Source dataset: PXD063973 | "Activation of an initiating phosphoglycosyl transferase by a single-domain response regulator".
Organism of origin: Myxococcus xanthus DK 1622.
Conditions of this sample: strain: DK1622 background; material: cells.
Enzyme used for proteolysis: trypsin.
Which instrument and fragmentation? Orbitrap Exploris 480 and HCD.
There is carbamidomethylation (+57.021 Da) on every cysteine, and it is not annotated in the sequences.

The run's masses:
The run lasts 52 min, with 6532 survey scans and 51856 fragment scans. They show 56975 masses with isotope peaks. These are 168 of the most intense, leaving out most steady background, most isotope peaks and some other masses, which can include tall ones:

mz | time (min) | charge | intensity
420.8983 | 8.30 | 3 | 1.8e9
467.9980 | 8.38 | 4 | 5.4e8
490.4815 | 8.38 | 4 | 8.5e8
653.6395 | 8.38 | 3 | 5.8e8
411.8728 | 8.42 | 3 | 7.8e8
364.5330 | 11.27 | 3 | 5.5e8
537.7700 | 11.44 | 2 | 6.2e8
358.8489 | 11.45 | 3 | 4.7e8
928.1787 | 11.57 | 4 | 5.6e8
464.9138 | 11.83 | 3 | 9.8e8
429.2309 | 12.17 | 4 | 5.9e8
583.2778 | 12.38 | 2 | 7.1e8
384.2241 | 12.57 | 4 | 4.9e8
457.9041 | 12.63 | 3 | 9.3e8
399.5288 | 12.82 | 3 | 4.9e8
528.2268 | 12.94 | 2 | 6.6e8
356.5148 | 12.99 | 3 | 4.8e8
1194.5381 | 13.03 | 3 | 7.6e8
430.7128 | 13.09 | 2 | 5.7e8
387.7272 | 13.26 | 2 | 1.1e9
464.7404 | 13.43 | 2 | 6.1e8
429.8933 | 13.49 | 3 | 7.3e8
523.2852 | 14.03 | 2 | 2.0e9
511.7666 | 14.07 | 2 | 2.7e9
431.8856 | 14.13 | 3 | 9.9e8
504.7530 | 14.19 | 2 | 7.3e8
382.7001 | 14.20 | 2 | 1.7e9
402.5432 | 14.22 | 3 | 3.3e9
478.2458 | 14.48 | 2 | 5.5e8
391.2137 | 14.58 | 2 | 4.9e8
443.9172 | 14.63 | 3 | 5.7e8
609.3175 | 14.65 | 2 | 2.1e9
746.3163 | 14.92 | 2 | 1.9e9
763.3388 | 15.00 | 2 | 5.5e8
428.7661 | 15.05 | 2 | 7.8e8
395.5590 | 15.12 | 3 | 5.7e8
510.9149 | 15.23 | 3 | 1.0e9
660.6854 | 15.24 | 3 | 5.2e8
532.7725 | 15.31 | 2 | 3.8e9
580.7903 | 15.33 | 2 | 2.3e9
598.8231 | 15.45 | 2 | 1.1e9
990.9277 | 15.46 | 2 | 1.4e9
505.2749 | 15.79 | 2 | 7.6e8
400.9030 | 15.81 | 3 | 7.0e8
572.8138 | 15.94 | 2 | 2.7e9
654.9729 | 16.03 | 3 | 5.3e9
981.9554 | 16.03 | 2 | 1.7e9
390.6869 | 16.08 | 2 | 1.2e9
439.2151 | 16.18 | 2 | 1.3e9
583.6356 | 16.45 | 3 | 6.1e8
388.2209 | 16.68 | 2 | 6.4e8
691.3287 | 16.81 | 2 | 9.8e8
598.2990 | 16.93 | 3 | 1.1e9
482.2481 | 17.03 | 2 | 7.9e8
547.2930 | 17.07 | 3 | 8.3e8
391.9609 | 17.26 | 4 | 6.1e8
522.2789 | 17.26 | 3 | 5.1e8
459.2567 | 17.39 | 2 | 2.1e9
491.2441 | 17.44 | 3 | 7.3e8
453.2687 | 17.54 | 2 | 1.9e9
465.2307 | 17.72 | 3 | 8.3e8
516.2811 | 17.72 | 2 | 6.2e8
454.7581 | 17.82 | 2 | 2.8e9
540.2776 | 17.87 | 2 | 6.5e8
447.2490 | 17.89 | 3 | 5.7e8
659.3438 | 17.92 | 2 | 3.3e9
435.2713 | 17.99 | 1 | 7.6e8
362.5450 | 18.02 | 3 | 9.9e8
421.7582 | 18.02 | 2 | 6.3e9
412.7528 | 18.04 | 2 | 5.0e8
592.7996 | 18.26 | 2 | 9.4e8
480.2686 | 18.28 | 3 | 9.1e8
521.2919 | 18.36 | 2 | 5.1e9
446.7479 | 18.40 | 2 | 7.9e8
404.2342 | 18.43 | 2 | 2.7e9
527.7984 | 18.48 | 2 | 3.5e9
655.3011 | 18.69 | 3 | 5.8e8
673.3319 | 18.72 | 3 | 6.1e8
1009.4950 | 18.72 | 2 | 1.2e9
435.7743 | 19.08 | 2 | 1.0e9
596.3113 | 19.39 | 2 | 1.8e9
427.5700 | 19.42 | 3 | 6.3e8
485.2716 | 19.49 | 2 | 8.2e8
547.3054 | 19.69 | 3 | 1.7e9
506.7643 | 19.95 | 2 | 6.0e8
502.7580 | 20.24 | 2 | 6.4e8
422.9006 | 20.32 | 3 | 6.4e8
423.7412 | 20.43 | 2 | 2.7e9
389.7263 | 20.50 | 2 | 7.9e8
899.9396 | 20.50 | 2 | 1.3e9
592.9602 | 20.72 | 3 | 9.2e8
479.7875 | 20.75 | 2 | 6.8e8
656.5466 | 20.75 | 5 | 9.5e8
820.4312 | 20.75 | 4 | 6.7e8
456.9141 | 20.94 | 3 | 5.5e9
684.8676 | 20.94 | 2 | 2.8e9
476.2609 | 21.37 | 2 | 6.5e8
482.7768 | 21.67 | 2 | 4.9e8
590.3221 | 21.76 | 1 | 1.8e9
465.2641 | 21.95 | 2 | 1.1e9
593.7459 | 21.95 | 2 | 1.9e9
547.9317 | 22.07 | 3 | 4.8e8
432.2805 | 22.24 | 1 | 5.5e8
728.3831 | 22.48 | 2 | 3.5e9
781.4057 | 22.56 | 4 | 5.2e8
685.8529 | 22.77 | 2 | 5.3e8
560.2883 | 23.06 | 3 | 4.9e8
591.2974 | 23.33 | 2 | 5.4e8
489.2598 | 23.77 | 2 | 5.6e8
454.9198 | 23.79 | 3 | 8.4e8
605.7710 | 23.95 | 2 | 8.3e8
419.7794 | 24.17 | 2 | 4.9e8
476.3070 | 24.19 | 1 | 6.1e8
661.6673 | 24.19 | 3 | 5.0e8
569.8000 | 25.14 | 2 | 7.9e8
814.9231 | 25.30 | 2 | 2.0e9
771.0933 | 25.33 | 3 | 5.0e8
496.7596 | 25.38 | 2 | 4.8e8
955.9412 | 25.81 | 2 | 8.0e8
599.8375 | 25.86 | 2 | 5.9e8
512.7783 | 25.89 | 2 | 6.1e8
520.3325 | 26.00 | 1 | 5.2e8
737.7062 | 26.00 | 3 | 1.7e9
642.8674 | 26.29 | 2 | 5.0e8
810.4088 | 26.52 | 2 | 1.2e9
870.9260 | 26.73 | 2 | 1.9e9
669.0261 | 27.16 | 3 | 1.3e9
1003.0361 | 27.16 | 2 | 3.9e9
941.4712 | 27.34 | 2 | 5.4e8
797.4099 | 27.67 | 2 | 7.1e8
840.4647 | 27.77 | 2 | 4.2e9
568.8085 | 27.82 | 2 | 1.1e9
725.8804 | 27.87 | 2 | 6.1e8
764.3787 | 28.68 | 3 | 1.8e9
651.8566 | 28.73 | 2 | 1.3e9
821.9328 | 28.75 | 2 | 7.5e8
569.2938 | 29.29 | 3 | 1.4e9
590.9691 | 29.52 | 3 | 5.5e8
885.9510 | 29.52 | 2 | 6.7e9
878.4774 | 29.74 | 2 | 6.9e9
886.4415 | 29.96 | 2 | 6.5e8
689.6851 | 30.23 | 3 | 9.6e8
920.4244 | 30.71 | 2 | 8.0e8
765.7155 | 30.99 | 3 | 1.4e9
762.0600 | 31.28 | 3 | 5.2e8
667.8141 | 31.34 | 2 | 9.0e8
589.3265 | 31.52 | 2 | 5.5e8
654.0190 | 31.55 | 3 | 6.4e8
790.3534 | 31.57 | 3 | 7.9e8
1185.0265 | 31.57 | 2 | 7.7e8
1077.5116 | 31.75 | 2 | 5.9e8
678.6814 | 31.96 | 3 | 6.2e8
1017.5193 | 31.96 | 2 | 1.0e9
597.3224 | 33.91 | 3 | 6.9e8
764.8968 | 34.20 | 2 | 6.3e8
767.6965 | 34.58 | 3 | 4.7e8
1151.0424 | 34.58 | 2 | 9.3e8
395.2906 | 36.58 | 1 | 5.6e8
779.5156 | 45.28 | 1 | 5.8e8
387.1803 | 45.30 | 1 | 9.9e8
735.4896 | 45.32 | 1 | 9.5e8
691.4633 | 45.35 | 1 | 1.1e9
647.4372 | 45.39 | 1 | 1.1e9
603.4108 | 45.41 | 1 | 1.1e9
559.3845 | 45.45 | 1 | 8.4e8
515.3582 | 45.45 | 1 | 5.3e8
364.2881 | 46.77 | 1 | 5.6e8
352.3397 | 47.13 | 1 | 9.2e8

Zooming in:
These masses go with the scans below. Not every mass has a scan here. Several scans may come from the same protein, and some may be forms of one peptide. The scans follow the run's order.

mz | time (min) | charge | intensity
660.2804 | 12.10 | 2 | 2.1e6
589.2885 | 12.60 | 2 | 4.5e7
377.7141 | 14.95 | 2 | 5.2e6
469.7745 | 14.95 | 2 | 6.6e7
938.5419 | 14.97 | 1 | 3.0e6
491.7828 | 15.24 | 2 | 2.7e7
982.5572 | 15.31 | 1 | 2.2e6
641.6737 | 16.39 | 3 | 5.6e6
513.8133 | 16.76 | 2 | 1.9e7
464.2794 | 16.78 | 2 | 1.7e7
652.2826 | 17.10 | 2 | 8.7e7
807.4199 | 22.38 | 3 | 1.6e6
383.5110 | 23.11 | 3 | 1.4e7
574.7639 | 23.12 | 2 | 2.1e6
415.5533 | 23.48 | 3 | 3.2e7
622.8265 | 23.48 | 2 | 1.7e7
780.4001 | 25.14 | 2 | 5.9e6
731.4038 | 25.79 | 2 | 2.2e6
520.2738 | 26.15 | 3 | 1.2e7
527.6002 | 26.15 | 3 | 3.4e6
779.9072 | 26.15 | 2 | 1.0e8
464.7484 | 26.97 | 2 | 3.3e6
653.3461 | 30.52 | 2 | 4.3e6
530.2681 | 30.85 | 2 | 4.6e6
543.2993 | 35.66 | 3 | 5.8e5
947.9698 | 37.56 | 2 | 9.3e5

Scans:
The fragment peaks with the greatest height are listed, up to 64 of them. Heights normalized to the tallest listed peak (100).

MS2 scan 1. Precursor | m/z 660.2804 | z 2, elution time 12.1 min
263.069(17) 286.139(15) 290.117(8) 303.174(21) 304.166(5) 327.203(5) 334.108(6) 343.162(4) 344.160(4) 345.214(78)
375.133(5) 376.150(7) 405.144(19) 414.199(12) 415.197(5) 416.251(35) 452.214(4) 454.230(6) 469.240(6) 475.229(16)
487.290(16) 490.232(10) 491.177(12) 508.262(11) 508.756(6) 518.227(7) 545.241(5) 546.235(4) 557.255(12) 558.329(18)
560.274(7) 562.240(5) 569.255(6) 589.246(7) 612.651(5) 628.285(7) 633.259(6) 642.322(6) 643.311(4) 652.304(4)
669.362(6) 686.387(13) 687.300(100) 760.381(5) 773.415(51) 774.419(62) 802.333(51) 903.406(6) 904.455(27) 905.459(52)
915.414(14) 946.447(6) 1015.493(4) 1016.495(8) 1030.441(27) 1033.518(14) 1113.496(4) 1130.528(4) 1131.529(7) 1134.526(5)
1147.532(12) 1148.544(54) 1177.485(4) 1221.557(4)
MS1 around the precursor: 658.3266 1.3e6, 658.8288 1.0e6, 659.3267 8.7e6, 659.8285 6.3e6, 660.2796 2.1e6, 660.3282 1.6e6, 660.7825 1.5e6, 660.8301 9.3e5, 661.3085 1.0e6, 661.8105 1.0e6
Best hit: AAM(+15.99)DLDPDGDGAR (99%)
From: TPR domain protein (MXAN_2435, Q1D9L8)
Fragment matches: 303.174 -> y(3), 475.229 -> y(5), 687.300 -> y(7), 344.160 -> y(7)++, 802.333 -> y(8), 915.414 -> y(9), 1030.441 -> y(10), 1177.485 -> y(11), 589.246 -> y(11)++, 290.117 -> b(3), 405.144 -> b(4), 518.227 -> b(5), 633.259 -> b(6), 454.230 -> b(5)-CH4SO, 569.255 -> b(6)-CH4SO, 490.232 -> a(5), 628.285 -> p-CH4SO++, 334.108 -> int. AM(+15.99)D
Looks chimeric with: AVDQMSQAAAPTK (2+), giving 286.139 -> b(3), 345.214 -> y(3), 414.199 -> b(4), 416.251 -> y(4), 487.290 -> y(5), 545.241 -> b(5), 558.329 -> y(6), 686.387 -> y(7), 773.415 -> y(8), 904.455 -> y(9)

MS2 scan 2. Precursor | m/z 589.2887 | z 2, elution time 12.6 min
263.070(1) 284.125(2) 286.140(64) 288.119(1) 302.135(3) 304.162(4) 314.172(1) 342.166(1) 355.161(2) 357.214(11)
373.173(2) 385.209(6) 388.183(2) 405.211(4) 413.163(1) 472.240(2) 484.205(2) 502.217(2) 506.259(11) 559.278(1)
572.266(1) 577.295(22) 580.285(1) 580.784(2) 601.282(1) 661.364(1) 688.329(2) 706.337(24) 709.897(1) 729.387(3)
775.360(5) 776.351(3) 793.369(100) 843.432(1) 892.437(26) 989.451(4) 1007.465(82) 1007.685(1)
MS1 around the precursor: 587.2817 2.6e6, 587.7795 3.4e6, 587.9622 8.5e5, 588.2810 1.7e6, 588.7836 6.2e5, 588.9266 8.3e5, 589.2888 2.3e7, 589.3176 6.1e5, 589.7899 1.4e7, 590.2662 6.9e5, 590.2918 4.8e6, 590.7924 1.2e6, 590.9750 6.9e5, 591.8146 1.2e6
Best hit: AVDVSEATTER (99%)
From: GYF domain-containing protein (MXAN_2752, Q1D8Q4)
Fragment matches: 304.162 -> y(2), 405.211 -> y(3), 506.259 -> y(4), 577.295 -> y(5), 706.337 -> y(6), 793.369 -> y(7), 892.437 -> y(8), 1007.465 -> y(9), 286.140 -> b(3), 385.209 -> b(4), 472.240 -> b(5), 601.282 -> b(6), 388.183 -> y(3)-NH3, 688.329 -> y(6)-H2O, 775.360 -> y(7)-H2O, 989.451 -> y(9)-H2O, 357.214 -> a(4), 580.285 -> p-H2O++, 284.125 -> int. DVS-H2O, 288.119 -> int. SEA, 302.135 -> int. DVS, 314.172 -> int. VDV

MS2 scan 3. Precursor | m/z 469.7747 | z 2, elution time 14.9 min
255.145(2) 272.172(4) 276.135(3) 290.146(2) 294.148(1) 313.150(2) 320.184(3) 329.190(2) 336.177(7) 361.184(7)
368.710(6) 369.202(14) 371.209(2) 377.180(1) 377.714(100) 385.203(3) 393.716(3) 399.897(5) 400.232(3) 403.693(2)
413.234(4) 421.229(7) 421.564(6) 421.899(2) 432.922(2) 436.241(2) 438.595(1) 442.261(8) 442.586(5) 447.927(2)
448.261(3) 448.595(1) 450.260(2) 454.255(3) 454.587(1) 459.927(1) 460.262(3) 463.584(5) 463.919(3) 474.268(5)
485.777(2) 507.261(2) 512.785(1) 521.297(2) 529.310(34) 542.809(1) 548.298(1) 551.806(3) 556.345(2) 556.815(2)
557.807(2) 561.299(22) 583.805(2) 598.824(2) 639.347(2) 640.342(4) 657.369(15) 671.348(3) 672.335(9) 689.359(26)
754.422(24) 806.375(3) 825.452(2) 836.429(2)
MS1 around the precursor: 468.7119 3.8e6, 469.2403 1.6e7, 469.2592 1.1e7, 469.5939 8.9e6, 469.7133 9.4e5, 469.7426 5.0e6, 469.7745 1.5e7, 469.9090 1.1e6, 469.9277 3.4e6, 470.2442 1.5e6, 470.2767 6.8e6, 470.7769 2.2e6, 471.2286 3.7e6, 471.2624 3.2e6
Best hit: LAPQSGLPR (99%)
From: TPR domain protein (MXAN_2435, Q1D9L8)
Fragment matches: 272.172 -> y(2), 529.310 -> y(5), 657.369 -> y(6), 329.190 -> y(6)++, 754.422 -> y(7), 377.714 -> y(7)++, 825.452 -> y(8), 413.234 -> y(8)++, 255.145 -> y(2)-NH3, 640.342 -> y(6)-NH3, 320.184 -> y(6)-H2O++, 368.710 -> y(7)-H2O++, 369.202 -> y(7)-NH3++, 313.150 -> int. PQS

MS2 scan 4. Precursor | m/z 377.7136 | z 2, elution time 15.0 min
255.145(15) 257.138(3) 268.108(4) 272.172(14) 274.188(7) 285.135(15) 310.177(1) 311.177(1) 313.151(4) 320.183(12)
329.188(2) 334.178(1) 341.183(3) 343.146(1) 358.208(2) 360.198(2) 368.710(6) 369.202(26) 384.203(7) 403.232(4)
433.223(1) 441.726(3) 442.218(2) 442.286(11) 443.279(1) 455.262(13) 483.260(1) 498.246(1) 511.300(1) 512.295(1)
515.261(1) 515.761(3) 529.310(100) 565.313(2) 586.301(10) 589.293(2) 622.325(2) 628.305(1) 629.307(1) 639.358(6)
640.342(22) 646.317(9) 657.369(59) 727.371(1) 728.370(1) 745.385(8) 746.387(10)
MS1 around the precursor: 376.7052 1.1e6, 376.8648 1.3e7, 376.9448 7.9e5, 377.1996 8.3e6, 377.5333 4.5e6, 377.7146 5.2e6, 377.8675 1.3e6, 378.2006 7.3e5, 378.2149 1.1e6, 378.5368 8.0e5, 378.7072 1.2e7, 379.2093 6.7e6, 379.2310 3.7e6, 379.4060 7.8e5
Against scan 3, this peptide measures about 184.12 Da lighter. The two peak together, so the shorter may have broken off the longer in the ion source. Shared peaks include that scan's y(2), y(5), y(6) and y(6)++.
Best hit: PQSGLPR (90%)
From: TPR domain protein (MXAN_2435, Q1D9L8)
Fragment matches: 272.172 -> y(2), 529.310 -> y(5), 657.369 -> y(6), 329.188 -> y(6)++, 313.151 -> b(3), 483.260 -> b(5), 255.145 -> y(2)-NH3, 511.300 -> y(5)-H2O, 639.358 -> y(6)-H2O, 640.342 -> y(6)-NH3, 320.183 -> y(6)-H2O++, 455.262 -> a(5), 368.710 -> p-H2O++, 369.202 -> p-NH3++

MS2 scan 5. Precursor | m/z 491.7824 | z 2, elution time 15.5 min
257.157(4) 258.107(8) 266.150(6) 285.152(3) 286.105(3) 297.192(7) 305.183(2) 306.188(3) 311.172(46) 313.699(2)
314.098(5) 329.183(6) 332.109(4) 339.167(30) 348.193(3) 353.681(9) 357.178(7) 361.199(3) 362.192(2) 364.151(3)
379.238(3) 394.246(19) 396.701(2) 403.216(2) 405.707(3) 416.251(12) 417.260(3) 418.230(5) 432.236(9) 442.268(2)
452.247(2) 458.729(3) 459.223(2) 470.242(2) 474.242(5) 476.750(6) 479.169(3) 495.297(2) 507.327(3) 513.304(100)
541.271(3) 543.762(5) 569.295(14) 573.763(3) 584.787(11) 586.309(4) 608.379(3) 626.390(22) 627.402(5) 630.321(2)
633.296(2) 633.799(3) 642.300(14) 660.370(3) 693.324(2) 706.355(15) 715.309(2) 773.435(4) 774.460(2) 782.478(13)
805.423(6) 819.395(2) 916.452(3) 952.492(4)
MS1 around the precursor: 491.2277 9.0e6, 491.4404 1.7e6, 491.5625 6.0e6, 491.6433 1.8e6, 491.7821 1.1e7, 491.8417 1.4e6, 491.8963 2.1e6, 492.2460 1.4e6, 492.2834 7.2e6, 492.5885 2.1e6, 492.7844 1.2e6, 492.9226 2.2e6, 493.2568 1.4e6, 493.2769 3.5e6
Best hit: EAGVLPPAKT (99%)
From: TPR domain protein (MXAN_2435, Q1D9L8)
Fragment matches: 416.251 -> y(4), 513.304 -> y(5), 257.157 -> y(5)++, 626.390 -> y(6), 313.699 -> y(6)++, 782.478 -> y(8), 258.107 -> b(3), 357.178 -> b(4), 495.297 -> y(5)-H2O, 608.379 -> y(6)-H2O, 305.183 -> y(6)-NH3++, 339.167 -> b(4)-H2O, 452.247 -> b(5)-H2O, 329.183 -> a(4), 266.150 -> int. PPA, 297.192 -> int. PAK, 394.246 -> int. PPAK

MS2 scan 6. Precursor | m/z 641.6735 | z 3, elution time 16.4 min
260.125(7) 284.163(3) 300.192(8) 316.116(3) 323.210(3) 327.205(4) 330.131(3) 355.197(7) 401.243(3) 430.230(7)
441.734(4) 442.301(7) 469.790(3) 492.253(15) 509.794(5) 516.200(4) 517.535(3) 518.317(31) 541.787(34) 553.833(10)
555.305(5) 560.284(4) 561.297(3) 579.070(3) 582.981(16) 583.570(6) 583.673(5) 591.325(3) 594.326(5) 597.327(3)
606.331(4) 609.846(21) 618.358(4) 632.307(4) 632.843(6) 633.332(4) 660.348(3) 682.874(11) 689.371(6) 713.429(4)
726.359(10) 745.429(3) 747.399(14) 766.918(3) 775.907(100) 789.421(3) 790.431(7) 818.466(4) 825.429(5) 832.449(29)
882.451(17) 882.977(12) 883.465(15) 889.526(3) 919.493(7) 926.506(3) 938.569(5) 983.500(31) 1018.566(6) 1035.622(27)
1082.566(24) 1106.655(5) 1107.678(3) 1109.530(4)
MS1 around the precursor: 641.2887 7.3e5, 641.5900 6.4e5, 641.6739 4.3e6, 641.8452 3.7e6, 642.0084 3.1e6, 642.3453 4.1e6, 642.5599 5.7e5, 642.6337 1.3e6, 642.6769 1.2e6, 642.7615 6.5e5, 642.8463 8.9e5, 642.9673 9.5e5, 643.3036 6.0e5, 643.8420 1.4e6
Best hit: ASTLGEEEAPPKEAAPVVK (99%)
From: GYF domain-containing protein (MXAN_2752, Q1D8Q4)
Fragment matches: 442.301 -> y(4), 713.429 -> y(7), 938.569 -> y(9), 469.790 -> y(9)++, 1035.622 -> y(10), 518.317 -> y(10)++, 1106.655 -> y(11), 553.833 -> y(11)++, 618.358 -> y(12)++, 682.874 -> y(13)++, 747.399 -> y(14)++, 775.907 -> y(15)++, 832.449 -> y(16)++, 555.305 -> y(16)+++, 882.977 -> y(17)++, 260.125 -> b(3), 430.230 -> b(5), 509.794 -> y(10)-NH3++, 609.846 -> y(12)-NH3++, 355.197 -> b(4)-H2O, 316.116 -> int. GEE, 323.210 -> int. PPK, 330.131 -> int. EEA, 594.326 -> int. PPKEAA

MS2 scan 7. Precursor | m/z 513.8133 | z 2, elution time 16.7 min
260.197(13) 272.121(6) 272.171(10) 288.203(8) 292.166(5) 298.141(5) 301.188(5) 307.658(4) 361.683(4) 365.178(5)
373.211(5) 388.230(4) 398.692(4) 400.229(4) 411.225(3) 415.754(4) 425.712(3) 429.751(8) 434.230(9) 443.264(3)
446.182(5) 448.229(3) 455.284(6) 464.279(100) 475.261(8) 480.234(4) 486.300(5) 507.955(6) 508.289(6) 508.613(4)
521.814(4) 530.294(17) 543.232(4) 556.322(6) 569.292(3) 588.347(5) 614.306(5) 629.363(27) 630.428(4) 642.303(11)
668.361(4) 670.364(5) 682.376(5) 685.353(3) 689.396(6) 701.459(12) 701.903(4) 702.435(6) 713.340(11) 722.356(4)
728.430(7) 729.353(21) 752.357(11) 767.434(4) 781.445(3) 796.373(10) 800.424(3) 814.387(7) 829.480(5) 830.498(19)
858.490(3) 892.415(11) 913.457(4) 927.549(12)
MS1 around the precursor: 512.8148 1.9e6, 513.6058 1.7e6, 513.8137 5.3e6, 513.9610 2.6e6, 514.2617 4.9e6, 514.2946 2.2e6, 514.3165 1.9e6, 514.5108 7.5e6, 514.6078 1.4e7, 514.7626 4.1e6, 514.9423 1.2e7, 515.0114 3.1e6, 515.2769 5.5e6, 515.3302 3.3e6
Best hit: VPEALKELK (99%)
From: TPR domain protein (MXAN_2435, Q1D9L8)
Fragment matches: 260.197 -> y(2), 630.428 -> y(5), 701.459 -> y(6), 830.498 -> y(7), 415.754 -> y(7)++, 927.549 -> y(8), 464.279 -> y(8)++, 767.434 -> b(7), 298.141 -> int. PEA, 411.225 -> int. PEAL, 668.361 -> int. PEALKE
Looks chimeric with: CREPVATVVSAAGPK (3+), giving 301.188 -> y(3), 443.264 -> y(5), 446.182 -> b(3), 530.294 -> y(6), 543.232 -> b(4), 629.363 -> y(7), 642.303 -> b(5), 713.340 -> b(6), 728.430 -> y(8), 814.387 -> b(7), 829.480 -> y(9), 913.457 -> b(8)

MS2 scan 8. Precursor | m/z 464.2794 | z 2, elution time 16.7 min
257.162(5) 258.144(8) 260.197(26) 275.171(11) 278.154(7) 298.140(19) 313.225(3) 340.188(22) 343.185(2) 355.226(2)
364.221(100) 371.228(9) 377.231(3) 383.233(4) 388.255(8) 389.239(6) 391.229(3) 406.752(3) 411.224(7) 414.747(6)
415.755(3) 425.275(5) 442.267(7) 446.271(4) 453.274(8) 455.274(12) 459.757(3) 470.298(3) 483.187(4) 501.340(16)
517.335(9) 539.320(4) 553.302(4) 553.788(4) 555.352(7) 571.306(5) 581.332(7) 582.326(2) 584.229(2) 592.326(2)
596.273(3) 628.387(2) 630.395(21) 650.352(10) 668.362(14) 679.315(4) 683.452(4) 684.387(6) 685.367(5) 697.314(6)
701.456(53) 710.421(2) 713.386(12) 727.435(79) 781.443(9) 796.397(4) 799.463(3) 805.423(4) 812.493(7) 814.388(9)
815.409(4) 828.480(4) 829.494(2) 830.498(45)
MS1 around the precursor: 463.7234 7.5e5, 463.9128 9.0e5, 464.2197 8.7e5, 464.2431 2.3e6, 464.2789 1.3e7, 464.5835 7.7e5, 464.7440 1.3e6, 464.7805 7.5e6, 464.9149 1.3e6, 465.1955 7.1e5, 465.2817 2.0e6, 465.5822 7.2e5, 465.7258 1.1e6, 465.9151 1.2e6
Against scan 7, this peptide measures about 99.07 Da lighter. The two peak together, so the shorter may have broken off the longer in the ion source. The peaks in common include scan 7's y(2), y(6), y(7) and y(7)++. Shifted by that mass: scan 7's b(7) to 668.362 (b(6) here).
Best hit: PEALKELK (99%)
From: TPR domain protein (MXAN_2435, Q1D9L8)
Fragment matches: 260.197 -> y(2), 389.239 -> y(3), 517.335 -> y(4), 701.456 -> y(6), 830.498 -> y(7), 415.755 -> y(7)++, 298.140 -> b(3), 411.224 -> b(4), 539.320 -> b(5), 668.362 -> b(6), 781.443 -> b(7), 391.229 -> b(7)++, 371.228 -> y(3)-H2O, 683.452 -> y(6)-H2O, 812.493 -> y(7)-H2O, 406.752 -> y(7)-H2O++, 650.352 -> b(6)-H2O, 455.274 -> p-H2O++, 313.225 -> int. ALK, 442.267 -> int. EALK

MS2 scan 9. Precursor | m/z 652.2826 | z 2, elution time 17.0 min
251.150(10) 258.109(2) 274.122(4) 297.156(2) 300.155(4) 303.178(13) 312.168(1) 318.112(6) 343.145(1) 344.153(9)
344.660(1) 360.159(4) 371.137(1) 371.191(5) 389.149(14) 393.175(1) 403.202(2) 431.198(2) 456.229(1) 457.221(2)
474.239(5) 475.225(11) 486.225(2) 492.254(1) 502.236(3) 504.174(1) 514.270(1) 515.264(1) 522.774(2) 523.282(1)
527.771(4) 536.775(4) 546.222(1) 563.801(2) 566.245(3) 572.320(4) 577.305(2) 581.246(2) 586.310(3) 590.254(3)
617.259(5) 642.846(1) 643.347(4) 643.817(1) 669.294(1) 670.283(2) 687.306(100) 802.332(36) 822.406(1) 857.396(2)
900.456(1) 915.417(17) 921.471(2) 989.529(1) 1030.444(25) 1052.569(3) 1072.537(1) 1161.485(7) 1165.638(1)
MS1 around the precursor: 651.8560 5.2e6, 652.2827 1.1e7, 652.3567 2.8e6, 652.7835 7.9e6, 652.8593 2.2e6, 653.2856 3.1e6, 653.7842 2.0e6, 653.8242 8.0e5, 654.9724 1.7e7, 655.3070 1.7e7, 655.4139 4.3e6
Relative to scan 1, the neutral mass is about 16.00 Da lighter. Recurring here: scan 1's y(3), y(5), y(7), y(7)++, y(8), y(9) and y(10). Shifted by that mass: scan 1's b(3) to 274.122, b(4) to 389.149, b(5) to 502.236, b(6) to 617.259, y(11) to 1161.485.
Best hit: AAMDLDPDGDGAR (99%)
From: TPR domain protein (MXAN_2435, Q1D9L8)
Fragment matches: 303.178 -> y(3), 475.225 -> y(5), 590.254 -> y(6), 687.306 -> y(7), 344.153 -> y(7)++, 802.332 -> y(8), 915.417 -> y(9), 1030.444 -> y(10), 1161.485 -> y(11), 581.246 -> y(11)++, 274.122 -> b(3), 389.149 -> b(4), 502.236 -> b(5), 617.259 -> b(6), 669.294 -> y(7)-H2O, 670.283 -> y(7)-NH3, 371.137 -> b(4)-H2O, 474.239 -> a(5), 318.112 -> int. AMD, 360.159 -> int. MDL, 431.198 -> int. AMDL

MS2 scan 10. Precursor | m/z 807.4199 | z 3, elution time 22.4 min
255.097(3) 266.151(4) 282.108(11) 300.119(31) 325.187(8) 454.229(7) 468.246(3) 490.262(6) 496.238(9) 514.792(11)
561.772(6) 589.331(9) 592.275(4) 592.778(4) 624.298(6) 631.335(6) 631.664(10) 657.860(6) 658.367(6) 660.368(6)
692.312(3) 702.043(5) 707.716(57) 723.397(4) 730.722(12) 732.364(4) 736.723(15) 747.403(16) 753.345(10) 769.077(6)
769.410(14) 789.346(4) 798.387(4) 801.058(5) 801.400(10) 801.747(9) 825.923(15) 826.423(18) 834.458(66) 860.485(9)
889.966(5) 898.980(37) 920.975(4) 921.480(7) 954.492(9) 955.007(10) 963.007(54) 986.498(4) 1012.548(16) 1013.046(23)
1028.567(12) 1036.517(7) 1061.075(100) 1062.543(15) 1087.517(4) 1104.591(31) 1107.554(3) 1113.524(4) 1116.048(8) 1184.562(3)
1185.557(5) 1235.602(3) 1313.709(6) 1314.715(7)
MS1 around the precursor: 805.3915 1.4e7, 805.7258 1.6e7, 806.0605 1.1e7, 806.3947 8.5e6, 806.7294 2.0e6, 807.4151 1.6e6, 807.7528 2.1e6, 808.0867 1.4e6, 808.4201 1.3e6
Best hit: DPSPVQEPTRPSTPALSAVSVER (99%)
From: GYF domain-containing protein (MXAN_2752, Q1D8Q4)
Fragment matches: 490.262 -> y(4), 589.331 -> y(5), 660.368 -> y(6), 747.403 -> y(7), 860.485 -> y(8), 1028.567 -> y(10), 514.792 -> y(10)++, 1313.709 -> y(13), 834.458 -> y(16)++, 898.980 -> y(17)++, 963.007 -> y(18)++, 1012.548 -> y(19)++, 1061.075 -> y(20)++, 707.716 -> y(20)+++, 1104.591 -> y(21)++, 736.723 -> y(21)+++, 769.077 -> y(22)+++, 300.119 -> b(3), 496.238 -> b(5), 624.298 -> b(6), 753.345 -> b(7), 1107.554 -> b(10), 889.966 -> y(17)-H2O++, 954.492 -> y(18)-NH3++, 282.108 -> b(3)-H2O, 468.246 -> a(5), 801.747 -> p-NH3+++, 325.187 -> int. PVQ, 454.229 -> int. PVQE, 769.410 -> y(22)+++ iso1, 1013.046 -> y(19)++ iso1, 1314.715 -> y(13) iso1

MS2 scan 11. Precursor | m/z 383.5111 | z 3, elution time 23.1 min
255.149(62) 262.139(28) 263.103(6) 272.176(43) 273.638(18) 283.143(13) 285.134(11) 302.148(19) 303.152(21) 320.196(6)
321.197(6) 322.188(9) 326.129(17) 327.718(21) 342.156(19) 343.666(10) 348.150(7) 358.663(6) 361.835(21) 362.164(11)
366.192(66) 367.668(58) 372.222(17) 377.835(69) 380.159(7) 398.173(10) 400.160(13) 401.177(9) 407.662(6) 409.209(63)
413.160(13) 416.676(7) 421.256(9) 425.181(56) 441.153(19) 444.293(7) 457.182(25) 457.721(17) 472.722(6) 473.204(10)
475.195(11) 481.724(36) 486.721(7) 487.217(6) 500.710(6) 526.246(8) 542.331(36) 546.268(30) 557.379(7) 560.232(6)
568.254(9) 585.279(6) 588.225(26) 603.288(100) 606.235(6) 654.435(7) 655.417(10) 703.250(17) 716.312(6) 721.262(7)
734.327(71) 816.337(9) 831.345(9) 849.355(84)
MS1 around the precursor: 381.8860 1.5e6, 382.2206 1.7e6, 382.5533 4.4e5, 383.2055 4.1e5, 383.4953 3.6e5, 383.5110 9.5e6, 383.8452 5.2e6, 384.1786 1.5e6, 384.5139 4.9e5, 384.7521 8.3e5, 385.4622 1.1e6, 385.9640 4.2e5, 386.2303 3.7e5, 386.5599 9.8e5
Best hit: WLDMGHFDK (99%)
From: TPR domain protein (MXAN_2435, Q1D9L8)
Fragment matches: 262.139 -> y(2), 409.209 -> y(3), 546.268 -> y(4), 273.638 -> y(4)++, 603.288 -> y(5), 302.148 -> y(5)++, 734.327 -> y(6), 367.668 -> y(6)++, 849.355 -> y(7), 425.181 -> y(7)++, 481.724 -> y(8)++, 585.279 -> y(5)-H2O, 716.312 -> y(6)-H2O, 358.663 -> y(6)-H2O++, 831.345 -> y(7)-H2O, 472.722 -> y(8)-H2O++, 272.176 -> a(2), 377.835 -> p-NH3+++, 263.103 -> int. FD, 285.134 -> int. HF, 326.129 -> int. MGH, 342.156 -> int. GHF, 400.160 -> int. HFD, 441.153 -> int. DMGH, 457.182 -> int. GHFD

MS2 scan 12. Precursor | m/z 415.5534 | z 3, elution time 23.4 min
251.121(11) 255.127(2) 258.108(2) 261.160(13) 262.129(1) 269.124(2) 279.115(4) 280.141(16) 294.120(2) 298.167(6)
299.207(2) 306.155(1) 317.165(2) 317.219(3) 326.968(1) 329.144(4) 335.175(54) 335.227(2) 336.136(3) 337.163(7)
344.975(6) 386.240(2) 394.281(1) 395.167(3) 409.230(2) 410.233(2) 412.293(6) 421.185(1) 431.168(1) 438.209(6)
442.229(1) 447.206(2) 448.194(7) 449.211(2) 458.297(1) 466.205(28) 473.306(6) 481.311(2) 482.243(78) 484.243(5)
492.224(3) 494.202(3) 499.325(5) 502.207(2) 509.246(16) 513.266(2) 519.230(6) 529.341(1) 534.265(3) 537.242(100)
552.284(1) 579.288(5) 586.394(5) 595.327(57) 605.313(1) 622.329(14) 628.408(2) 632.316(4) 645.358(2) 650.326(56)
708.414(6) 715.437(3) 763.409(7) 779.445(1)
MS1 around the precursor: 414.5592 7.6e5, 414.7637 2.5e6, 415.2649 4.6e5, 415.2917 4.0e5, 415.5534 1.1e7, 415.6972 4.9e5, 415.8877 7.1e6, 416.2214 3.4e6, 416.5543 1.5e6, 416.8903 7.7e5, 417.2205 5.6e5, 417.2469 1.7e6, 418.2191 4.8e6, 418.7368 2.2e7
Best hit: AHAGEALLFMGK (99%)
From: TPR domain protein (MXAN_2435, Q1D9L8)
Fragment matches: 335.175 -> y(3), 482.243 -> y(4), 595.327 -> y(5), 298.167 -> y(5)++, 708.414 -> y(6), 779.445 -> y(7), 280.141 -> b(3), 337.163 -> b(4), 466.205 -> b(5), 537.242 -> b(6), 269.124 -> b(6)++, 650.326 -> b(7), 763.409 -> b(8), 317.165 -> y(3)-H2O, 262.129 -> b(3)-H2O, 448.194 -> b(5)-H2O, 519.230 -> b(6)-H2O, 632.316 -> b(7)-H2O, 438.209 -> a(5), 509.246 -> a(6), 622.329 -> a(7), 251.121 -> int. FM-CO, 258.108 -> int. AGE, 261.160 -> int. LF, 279.115 -> int. FM, 329.144 -> int. AGEA, 336.136 -> int. FMG, 395.167 -> int. HAGE

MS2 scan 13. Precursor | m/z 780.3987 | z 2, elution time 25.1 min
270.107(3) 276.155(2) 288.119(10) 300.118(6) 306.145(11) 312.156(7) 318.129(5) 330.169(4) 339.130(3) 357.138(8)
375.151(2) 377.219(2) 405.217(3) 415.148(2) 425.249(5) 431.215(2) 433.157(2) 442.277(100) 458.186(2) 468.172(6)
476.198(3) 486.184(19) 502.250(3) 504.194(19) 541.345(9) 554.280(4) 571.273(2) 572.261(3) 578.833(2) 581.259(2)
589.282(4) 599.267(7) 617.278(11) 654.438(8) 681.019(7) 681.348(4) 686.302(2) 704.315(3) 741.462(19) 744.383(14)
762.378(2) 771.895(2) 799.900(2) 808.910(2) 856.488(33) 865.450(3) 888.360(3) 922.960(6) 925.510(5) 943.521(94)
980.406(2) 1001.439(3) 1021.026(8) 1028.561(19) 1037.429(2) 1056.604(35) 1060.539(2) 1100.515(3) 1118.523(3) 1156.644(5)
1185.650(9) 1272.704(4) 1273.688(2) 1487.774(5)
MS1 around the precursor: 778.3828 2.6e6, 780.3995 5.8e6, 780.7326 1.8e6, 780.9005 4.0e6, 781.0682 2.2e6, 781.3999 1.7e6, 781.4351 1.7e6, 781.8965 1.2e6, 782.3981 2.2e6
Best hit: ADTSEISN(+0.98)SLVPLGR (99%)
From: TPR domain protein (MXAN_2435, Q1D9L8)
Fragment matches: 442.277 -> y(4), 541.345 -> y(5), 741.462 -> y(7), 856.488 -> y(8), 943.521 -> y(9), 1056.604 -> y(10), 1185.650 -> y(11), 288.119 -> b(3), 375.151 -> b(4), 504.194 -> b(5), 617.278 -> b(6), 704.315 -> b(7), 1118.523 -> b(11), 425.249 -> y(4)-NH3, 925.510 -> y(9)-H2O, 270.107 -> b(3)-H2O, 357.138 -> b(4)-H2O, 486.184 -> b(5)-H2O, 599.267 -> b(6)-H2O, 686.302 -> b(7)-H2O, 888.360 -> b(9)-H2O, 1001.439 -> b(10)-H2O, 1100.515 -> b(11)-H2O, 476.198 -> a(5), 589.282 -> a(6), 300.118 -> int. TSE-H2O, 312.156 -> int. SEI-H2O, 318.129 -> int. TSE, 330.169 -> int. SEI, 431.215 -> int. TSEI, 433.157 -> int. DTSE

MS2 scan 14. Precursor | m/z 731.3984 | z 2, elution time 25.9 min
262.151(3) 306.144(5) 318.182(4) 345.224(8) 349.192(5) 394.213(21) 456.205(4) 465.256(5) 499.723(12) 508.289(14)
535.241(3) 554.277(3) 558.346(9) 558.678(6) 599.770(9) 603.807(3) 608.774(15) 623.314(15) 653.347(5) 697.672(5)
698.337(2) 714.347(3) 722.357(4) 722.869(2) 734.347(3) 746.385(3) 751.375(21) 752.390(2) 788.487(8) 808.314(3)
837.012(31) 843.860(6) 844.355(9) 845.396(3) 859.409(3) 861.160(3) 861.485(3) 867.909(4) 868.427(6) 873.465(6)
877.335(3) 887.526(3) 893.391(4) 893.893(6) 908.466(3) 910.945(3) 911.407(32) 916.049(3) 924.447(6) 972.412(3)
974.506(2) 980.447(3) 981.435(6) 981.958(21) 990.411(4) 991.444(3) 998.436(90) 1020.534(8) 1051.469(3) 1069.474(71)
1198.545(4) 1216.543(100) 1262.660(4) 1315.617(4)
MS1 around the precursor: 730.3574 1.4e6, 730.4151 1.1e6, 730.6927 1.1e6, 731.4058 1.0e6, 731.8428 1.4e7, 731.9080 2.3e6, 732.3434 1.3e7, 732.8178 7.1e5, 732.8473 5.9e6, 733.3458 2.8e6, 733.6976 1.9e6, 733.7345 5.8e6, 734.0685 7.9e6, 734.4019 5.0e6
Best hit: AKEIFSGAAALMPR (60%)
From: TPR domain protein (MXAN_2435, Q1D9L8), if the peptide is right
Fragment matches: 873.465 -> y(9), 1020.534 -> y(10), 1262.660 -> y(12), 623.314 -> y(12)-NH3++

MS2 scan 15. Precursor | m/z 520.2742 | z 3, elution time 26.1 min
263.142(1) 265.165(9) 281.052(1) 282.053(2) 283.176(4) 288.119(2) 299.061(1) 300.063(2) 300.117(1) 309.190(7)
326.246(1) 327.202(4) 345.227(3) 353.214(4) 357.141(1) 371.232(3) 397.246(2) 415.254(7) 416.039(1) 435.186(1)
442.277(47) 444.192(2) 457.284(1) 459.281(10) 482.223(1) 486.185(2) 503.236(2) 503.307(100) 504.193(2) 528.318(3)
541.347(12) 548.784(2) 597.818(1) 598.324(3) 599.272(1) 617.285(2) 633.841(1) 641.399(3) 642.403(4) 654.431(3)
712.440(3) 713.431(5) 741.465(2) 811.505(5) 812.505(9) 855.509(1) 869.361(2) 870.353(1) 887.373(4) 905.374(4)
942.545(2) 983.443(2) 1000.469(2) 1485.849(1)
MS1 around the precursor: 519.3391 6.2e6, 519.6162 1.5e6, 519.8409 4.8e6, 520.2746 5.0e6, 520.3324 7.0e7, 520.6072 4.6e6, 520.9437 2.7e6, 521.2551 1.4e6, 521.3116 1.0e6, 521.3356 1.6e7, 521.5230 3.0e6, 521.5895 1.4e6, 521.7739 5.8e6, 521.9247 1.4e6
Relative to scan 13, this peptide measures about 0.98 Da lighter. Shared peaks include that scan's b(3), b(5), b(6), y(4), y(5) and y(7). Shifted by that mass: that scan's y(8) to 855.509, y(9) to 942.545.
Best hit: ADTSEISNSLVPLGR (99%)
From: TPR domain protein (MXAN_2435, Q1D9L8)
Fragment matches: 345.227 -> y(3), 442.277 -> y(4), 541.347 -> y(5), 654.431 -> y(6), 741.465 -> y(7), 371.232 -> y(7)++, 855.509 -> y(8), 942.545 -> y(9), 528.318 -> y(10)++, 288.119 -> b(3), 504.193 -> b(5), 617.285 -> b(6), 905.374 -> b(9), 357.141 -> b(4)-H2O, 486.185 -> b(5)-H2O, 599.272 -> b(6)-H2O, 887.373 -> b(9)-H2O, 1000.469 -> b(10)-H2O, 397.246 -> int. SLVP
Looks chimeric with: LIVAIAVNPK (2+), giving 326.246 -> b(3), 641.399 -> y(6), 712.440 -> y(7), 811.505 -> y(8)

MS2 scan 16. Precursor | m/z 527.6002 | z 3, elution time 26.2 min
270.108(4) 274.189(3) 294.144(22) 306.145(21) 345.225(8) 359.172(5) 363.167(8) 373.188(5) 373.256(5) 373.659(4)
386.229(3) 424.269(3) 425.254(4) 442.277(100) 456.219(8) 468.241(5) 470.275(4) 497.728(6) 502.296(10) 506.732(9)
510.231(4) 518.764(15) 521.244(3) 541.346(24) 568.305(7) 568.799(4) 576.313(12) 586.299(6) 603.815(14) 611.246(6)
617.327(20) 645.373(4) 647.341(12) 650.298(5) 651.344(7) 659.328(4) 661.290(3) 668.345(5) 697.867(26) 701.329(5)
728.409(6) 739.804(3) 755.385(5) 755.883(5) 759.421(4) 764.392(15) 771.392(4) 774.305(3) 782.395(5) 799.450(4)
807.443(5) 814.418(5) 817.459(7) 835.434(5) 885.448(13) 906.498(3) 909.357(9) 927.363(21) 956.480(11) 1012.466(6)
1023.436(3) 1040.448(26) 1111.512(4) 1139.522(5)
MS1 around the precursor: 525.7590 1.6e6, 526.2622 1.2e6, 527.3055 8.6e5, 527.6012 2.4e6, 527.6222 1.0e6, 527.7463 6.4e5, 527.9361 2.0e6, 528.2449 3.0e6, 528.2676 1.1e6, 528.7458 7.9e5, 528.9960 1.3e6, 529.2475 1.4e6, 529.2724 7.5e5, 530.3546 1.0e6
Compared with scan 15, this peptide measures about 21.98 Da heavier. The peaks in common include that scan's y(3), y(4) and y(5). Shifted by that mass: that scan's b(9) to 927.363.
Best hit: ADTSEISNSLVPLGR, carrying a sodium ion in place of a proton (+21.982 Da) at an undetermined site (90%)
From: TPR domain protein (MXAN_2435, Q1D9L8)
Fragment matches: 345.225 -> y(3), 442.277 -> y(4), 541.346 -> y(5), 647.341 -> y(12)++, 697.867 -> y(13)++, 755.385 -> y(14)++, 927.363 -> b(9), 1040.448 -> b(10), 1139.522 -> b(11), 424.269 -> y(4)-H2O, 425.254 -> y(4)-NH3, 270.108 -> b(3)-H2O, 909.357 -> b(9)-H2O, 1023.436 -> b(10)-NH3, 755.883 -> y(14)++ iso1

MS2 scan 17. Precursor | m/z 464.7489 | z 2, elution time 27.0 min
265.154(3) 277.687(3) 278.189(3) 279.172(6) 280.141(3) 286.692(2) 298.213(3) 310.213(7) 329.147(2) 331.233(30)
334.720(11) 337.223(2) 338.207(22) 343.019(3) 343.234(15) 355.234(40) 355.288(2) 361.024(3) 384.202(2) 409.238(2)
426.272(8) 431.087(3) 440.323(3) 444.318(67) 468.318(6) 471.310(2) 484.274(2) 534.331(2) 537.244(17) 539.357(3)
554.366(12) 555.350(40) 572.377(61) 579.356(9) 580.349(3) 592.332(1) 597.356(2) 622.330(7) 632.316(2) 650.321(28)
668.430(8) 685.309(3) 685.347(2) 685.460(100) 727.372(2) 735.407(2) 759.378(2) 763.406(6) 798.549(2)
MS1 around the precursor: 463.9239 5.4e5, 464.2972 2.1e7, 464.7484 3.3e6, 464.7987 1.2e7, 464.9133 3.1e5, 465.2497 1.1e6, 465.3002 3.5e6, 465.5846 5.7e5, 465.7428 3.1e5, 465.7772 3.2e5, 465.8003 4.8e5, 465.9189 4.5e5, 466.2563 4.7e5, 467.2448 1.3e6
Relative to scan 12, this peptide measures about 316.16 Da lighter. The peaks in common include that scan's b(3), b(6), b(7) and b(8). Shifted by that mass: that scan's y(5) to 279.172 (y(2) here).
Best hit: AHAGEALLF (75%)
From: TPR domain protein (MXAN_2435, Q1D9L8), if the peptide is right
Fragment matches: 279.172 -> y(2), 592.332 -> y(5), 280.141 -> b(3), 537.244 -> b(6), 650.321 -> b(7), 763.406 -> b(8), 632.316 -> b(7)-H2O, 622.330 -> a(7)

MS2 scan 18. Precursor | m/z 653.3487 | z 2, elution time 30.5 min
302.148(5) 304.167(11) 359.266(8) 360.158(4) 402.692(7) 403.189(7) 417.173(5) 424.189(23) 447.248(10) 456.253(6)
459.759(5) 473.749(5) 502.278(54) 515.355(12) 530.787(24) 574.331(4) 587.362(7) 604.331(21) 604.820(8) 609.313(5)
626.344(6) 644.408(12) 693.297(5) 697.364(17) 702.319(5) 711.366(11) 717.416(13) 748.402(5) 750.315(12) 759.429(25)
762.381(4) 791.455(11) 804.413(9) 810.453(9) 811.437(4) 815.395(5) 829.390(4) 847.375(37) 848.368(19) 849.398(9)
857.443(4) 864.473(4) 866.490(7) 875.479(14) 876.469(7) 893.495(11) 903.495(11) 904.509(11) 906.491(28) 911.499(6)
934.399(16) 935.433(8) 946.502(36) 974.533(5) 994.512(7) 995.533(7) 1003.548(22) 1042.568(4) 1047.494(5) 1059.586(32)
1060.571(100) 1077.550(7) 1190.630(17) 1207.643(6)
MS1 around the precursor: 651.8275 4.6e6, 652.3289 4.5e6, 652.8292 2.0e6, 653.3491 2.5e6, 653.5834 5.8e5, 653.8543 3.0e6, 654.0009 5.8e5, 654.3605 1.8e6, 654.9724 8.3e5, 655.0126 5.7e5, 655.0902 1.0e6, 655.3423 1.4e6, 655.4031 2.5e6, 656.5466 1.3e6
Best hit: AKEIFSGAAALMP (60%)
From: TPR domain protein (MXAN_2435, Q1D9L8), if the peptide is right
Fragment matches: 502.278 -> y(5), 804.413 -> b(8), 875.479 -> b(9), 946.502 -> b(10), 473.749 -> b(10)++, 1059.586 -> b(11), 1190.630 -> b(12), 609.313 -> y(12)-NH3++, 857.443 -> b(9)-H2O, 1042.568 -> b(11)-NH3

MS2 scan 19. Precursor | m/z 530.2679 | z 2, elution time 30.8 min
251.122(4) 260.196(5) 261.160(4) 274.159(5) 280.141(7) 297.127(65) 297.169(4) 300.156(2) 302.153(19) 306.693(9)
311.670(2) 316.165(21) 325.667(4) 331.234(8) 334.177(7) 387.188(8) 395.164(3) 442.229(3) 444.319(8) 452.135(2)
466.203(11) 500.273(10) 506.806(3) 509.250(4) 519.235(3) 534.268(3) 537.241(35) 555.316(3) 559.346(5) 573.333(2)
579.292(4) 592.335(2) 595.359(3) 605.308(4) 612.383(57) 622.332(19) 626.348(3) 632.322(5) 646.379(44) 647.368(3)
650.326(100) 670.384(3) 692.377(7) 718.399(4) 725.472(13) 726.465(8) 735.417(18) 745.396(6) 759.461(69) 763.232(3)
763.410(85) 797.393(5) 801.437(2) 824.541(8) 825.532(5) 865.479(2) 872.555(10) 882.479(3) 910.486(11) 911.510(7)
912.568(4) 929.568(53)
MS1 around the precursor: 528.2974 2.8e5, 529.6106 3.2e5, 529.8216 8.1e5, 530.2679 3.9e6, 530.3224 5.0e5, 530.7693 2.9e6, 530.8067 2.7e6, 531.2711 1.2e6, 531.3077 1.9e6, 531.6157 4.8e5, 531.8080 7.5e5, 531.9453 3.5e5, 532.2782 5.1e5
Compared with scan 12, this peptide measures about 185.12 Da lighter. Shared peaks include scan 12's b(3), b(5), b(6), b(7) and b(8). Moved by the same mass: that scan's y(4) to 297.127 (y(2) here).
Best hit: AHAGEALLFM (99%)
From: TPR domain protein (MXAN_2435, Q1D9L8)
Fragment matches: 297.127 -> y(2), 280.141 -> b(3), 466.203 -> b(5), 537.241 -> b(6), 650.326 -> b(7), 325.667 -> b(7)++, 763.410 -> b(8), 910.486 -> b(9), 519.235 -> b(6)-H2O, 632.322 -> b(7)-H2O, 745.396 -> b(8)-H2O, 509.250 -> a(6), 622.332 -> a(7), 735.417 -> a(8), 882.479 -> a(9), 395.164 -> int. HAGE

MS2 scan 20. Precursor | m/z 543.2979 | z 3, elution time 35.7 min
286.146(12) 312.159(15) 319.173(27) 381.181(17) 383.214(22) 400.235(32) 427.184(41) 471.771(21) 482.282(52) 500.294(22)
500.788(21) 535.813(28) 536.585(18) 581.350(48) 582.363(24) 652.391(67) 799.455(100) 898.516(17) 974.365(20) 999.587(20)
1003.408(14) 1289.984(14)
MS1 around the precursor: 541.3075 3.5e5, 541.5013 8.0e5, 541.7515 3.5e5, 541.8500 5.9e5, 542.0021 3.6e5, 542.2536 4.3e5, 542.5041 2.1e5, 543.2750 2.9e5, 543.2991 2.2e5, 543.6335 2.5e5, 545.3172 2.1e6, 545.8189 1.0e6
Best hit: ESLDLATVFAVVHAR (99%)
From: GYF domain-containing protein (MXAN_2752, Q1D8Q4)
Fragment matches: 383.214 -> y(3), 482.282 -> y(4), 581.350 -> y(5), 652.391 -> y(6), 799.455 -> y(7), 400.235 -> y(7)++, 898.516 -> y(8), 999.587 -> y(9), 500.294 -> y(9)++, 535.813 -> y(10)++, 312.159 -> b(3)-H2O, 427.184 -> b(4)-H2O

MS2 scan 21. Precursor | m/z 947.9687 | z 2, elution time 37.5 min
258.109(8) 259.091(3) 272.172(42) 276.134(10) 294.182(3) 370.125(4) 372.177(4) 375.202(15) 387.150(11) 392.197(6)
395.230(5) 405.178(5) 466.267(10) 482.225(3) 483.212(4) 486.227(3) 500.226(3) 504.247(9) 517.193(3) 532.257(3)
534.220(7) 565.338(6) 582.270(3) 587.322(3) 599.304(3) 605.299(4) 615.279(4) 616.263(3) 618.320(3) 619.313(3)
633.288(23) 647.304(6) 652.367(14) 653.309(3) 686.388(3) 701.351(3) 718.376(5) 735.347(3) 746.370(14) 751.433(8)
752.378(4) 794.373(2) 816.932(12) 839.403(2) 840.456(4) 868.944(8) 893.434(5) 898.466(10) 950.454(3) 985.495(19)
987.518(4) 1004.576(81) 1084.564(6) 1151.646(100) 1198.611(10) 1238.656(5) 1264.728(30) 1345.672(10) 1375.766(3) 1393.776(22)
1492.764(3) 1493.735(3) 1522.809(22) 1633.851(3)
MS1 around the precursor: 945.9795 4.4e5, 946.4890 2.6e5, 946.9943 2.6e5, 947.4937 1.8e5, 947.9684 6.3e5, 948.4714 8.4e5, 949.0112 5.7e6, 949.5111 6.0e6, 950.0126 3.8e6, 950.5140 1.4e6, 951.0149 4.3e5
Best hit: SAPFFFNVSPDVLSDPR (99%)
From: EAL domain protein (MXAN_2530, Q1D9C4)
Fragment matches: 272.172 -> y(2), 587.322 -> y(5), 686.388 -> y(6), 898.466 -> y(8), 985.495 -> y(9), 1084.564 -> y(10), 1198.611 -> y(11), 1345.672 -> y(12), 1492.764 -> y(13), 868.944 -> y(15)++, 532.257 -> b(5)-H2O, 893.434 -> b(8)-NH3

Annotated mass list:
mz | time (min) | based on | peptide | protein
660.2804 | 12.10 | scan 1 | AAM(+15.99)DLDPDGDGAR | TPR domain protein (Q1D9L8)
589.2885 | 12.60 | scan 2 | AVDVSEATTER | GYF domain-containing protein (Q1D8Q4)
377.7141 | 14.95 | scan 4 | PQSGLPR | TPR domain protein (Q1D9L8)
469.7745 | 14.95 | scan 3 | LAPQSGLPR | TPR domain protein (Q1D9L8)
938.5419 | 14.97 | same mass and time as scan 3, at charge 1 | LAPQSGLPR | TPR domain protein (Q1D9L8)
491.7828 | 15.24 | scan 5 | EAGVLPPAKT | TPR domain protein (Q1D9L8)
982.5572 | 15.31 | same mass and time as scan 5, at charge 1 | EAGVLPPAKT | TPR domain protein (Q1D9L8)
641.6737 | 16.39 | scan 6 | ASTLGEEEAPPKEAAPVVK | GYF domain-containing protein (Q1D8Q4)
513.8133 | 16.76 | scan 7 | VPEALKELK | TPR domain protein (Q1D9L8)
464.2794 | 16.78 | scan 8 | PEALKELK | TPR domain protein (Q1D9L8)
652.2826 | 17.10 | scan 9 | AAMDLDPDGDGAR | TPR domain protein (Q1D9L8)
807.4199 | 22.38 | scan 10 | DPSPVQEPTRPSTPALSAVSVER | GYF domain-containing protein (Q1D8Q4)
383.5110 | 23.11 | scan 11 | WLDMGHFDK | TPR domain protein (Q1D9L8)
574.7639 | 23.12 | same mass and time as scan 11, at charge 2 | WLDMGHFDK | TPR domain protein (Q1D9L8)
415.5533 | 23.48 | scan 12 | AHAGEALLFMGK | TPR domain protein (Q1D9L8)
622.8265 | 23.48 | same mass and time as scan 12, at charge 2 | AHAGEALLFMGK | TPR domain protein (Q1D9L8)
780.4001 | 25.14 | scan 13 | ADTSEISN(+0.98)SLVPLGR | TPR domain protein (Q1D9L8)
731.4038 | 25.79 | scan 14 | AKEIFSGAAALMPR (uncertain) | TPR domain protein (Q1D9L8), if the peptide is right
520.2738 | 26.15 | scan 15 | ADTSEISNSLVPLGR | TPR domain protein (Q1D9L8)
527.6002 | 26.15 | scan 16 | ADTSEISNSLVPLGR + a sodium ion in place of a proton (+21.982 Da) (site open) | TPR domain protein (Q1D9L8)
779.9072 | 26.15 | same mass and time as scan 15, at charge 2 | ADTSEISNSLVPLGR | TPR domain protein (Q1D9L8)
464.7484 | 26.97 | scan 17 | AHAGEALLF (uncertain) | TPR domain protein (Q1D9L8), if the peptide is right
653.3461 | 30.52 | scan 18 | AKEIFSGAAALMP (uncertain) | TPR domain protein (Q1D9L8), if the peptide is right
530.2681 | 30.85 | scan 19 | AHAGEALLFM | TPR domain protein (Q1D9L8)
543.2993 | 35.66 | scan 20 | ESLDLATVFAVVHAR | GYF domain-containing protein (Q1D8Q4)
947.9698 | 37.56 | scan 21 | SAPFFFNVSPDVLSDPR | EAL domain protein (Q1D9C4)

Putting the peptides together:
- Scans 1, 3, 4, 5, 7, 8, 9, 11, 12, 13, 15, 16 and 19: 10 peptides of TPR domain protein (MXAN_2435, Q1D9L8). These scans cover residues 9-23, 36-44, 89-131 and 141-150 of its 150 residues. Scans 14, 17 and 18 may belong here too.
- Scans 2, 6, 10 and 20: 4 peptides of GYF domain-containing protein (MXAN_2752, Q1D8Q4). These scans cover residues 95-113, 196-206, 423-445 and 563-577 of its 654 residues.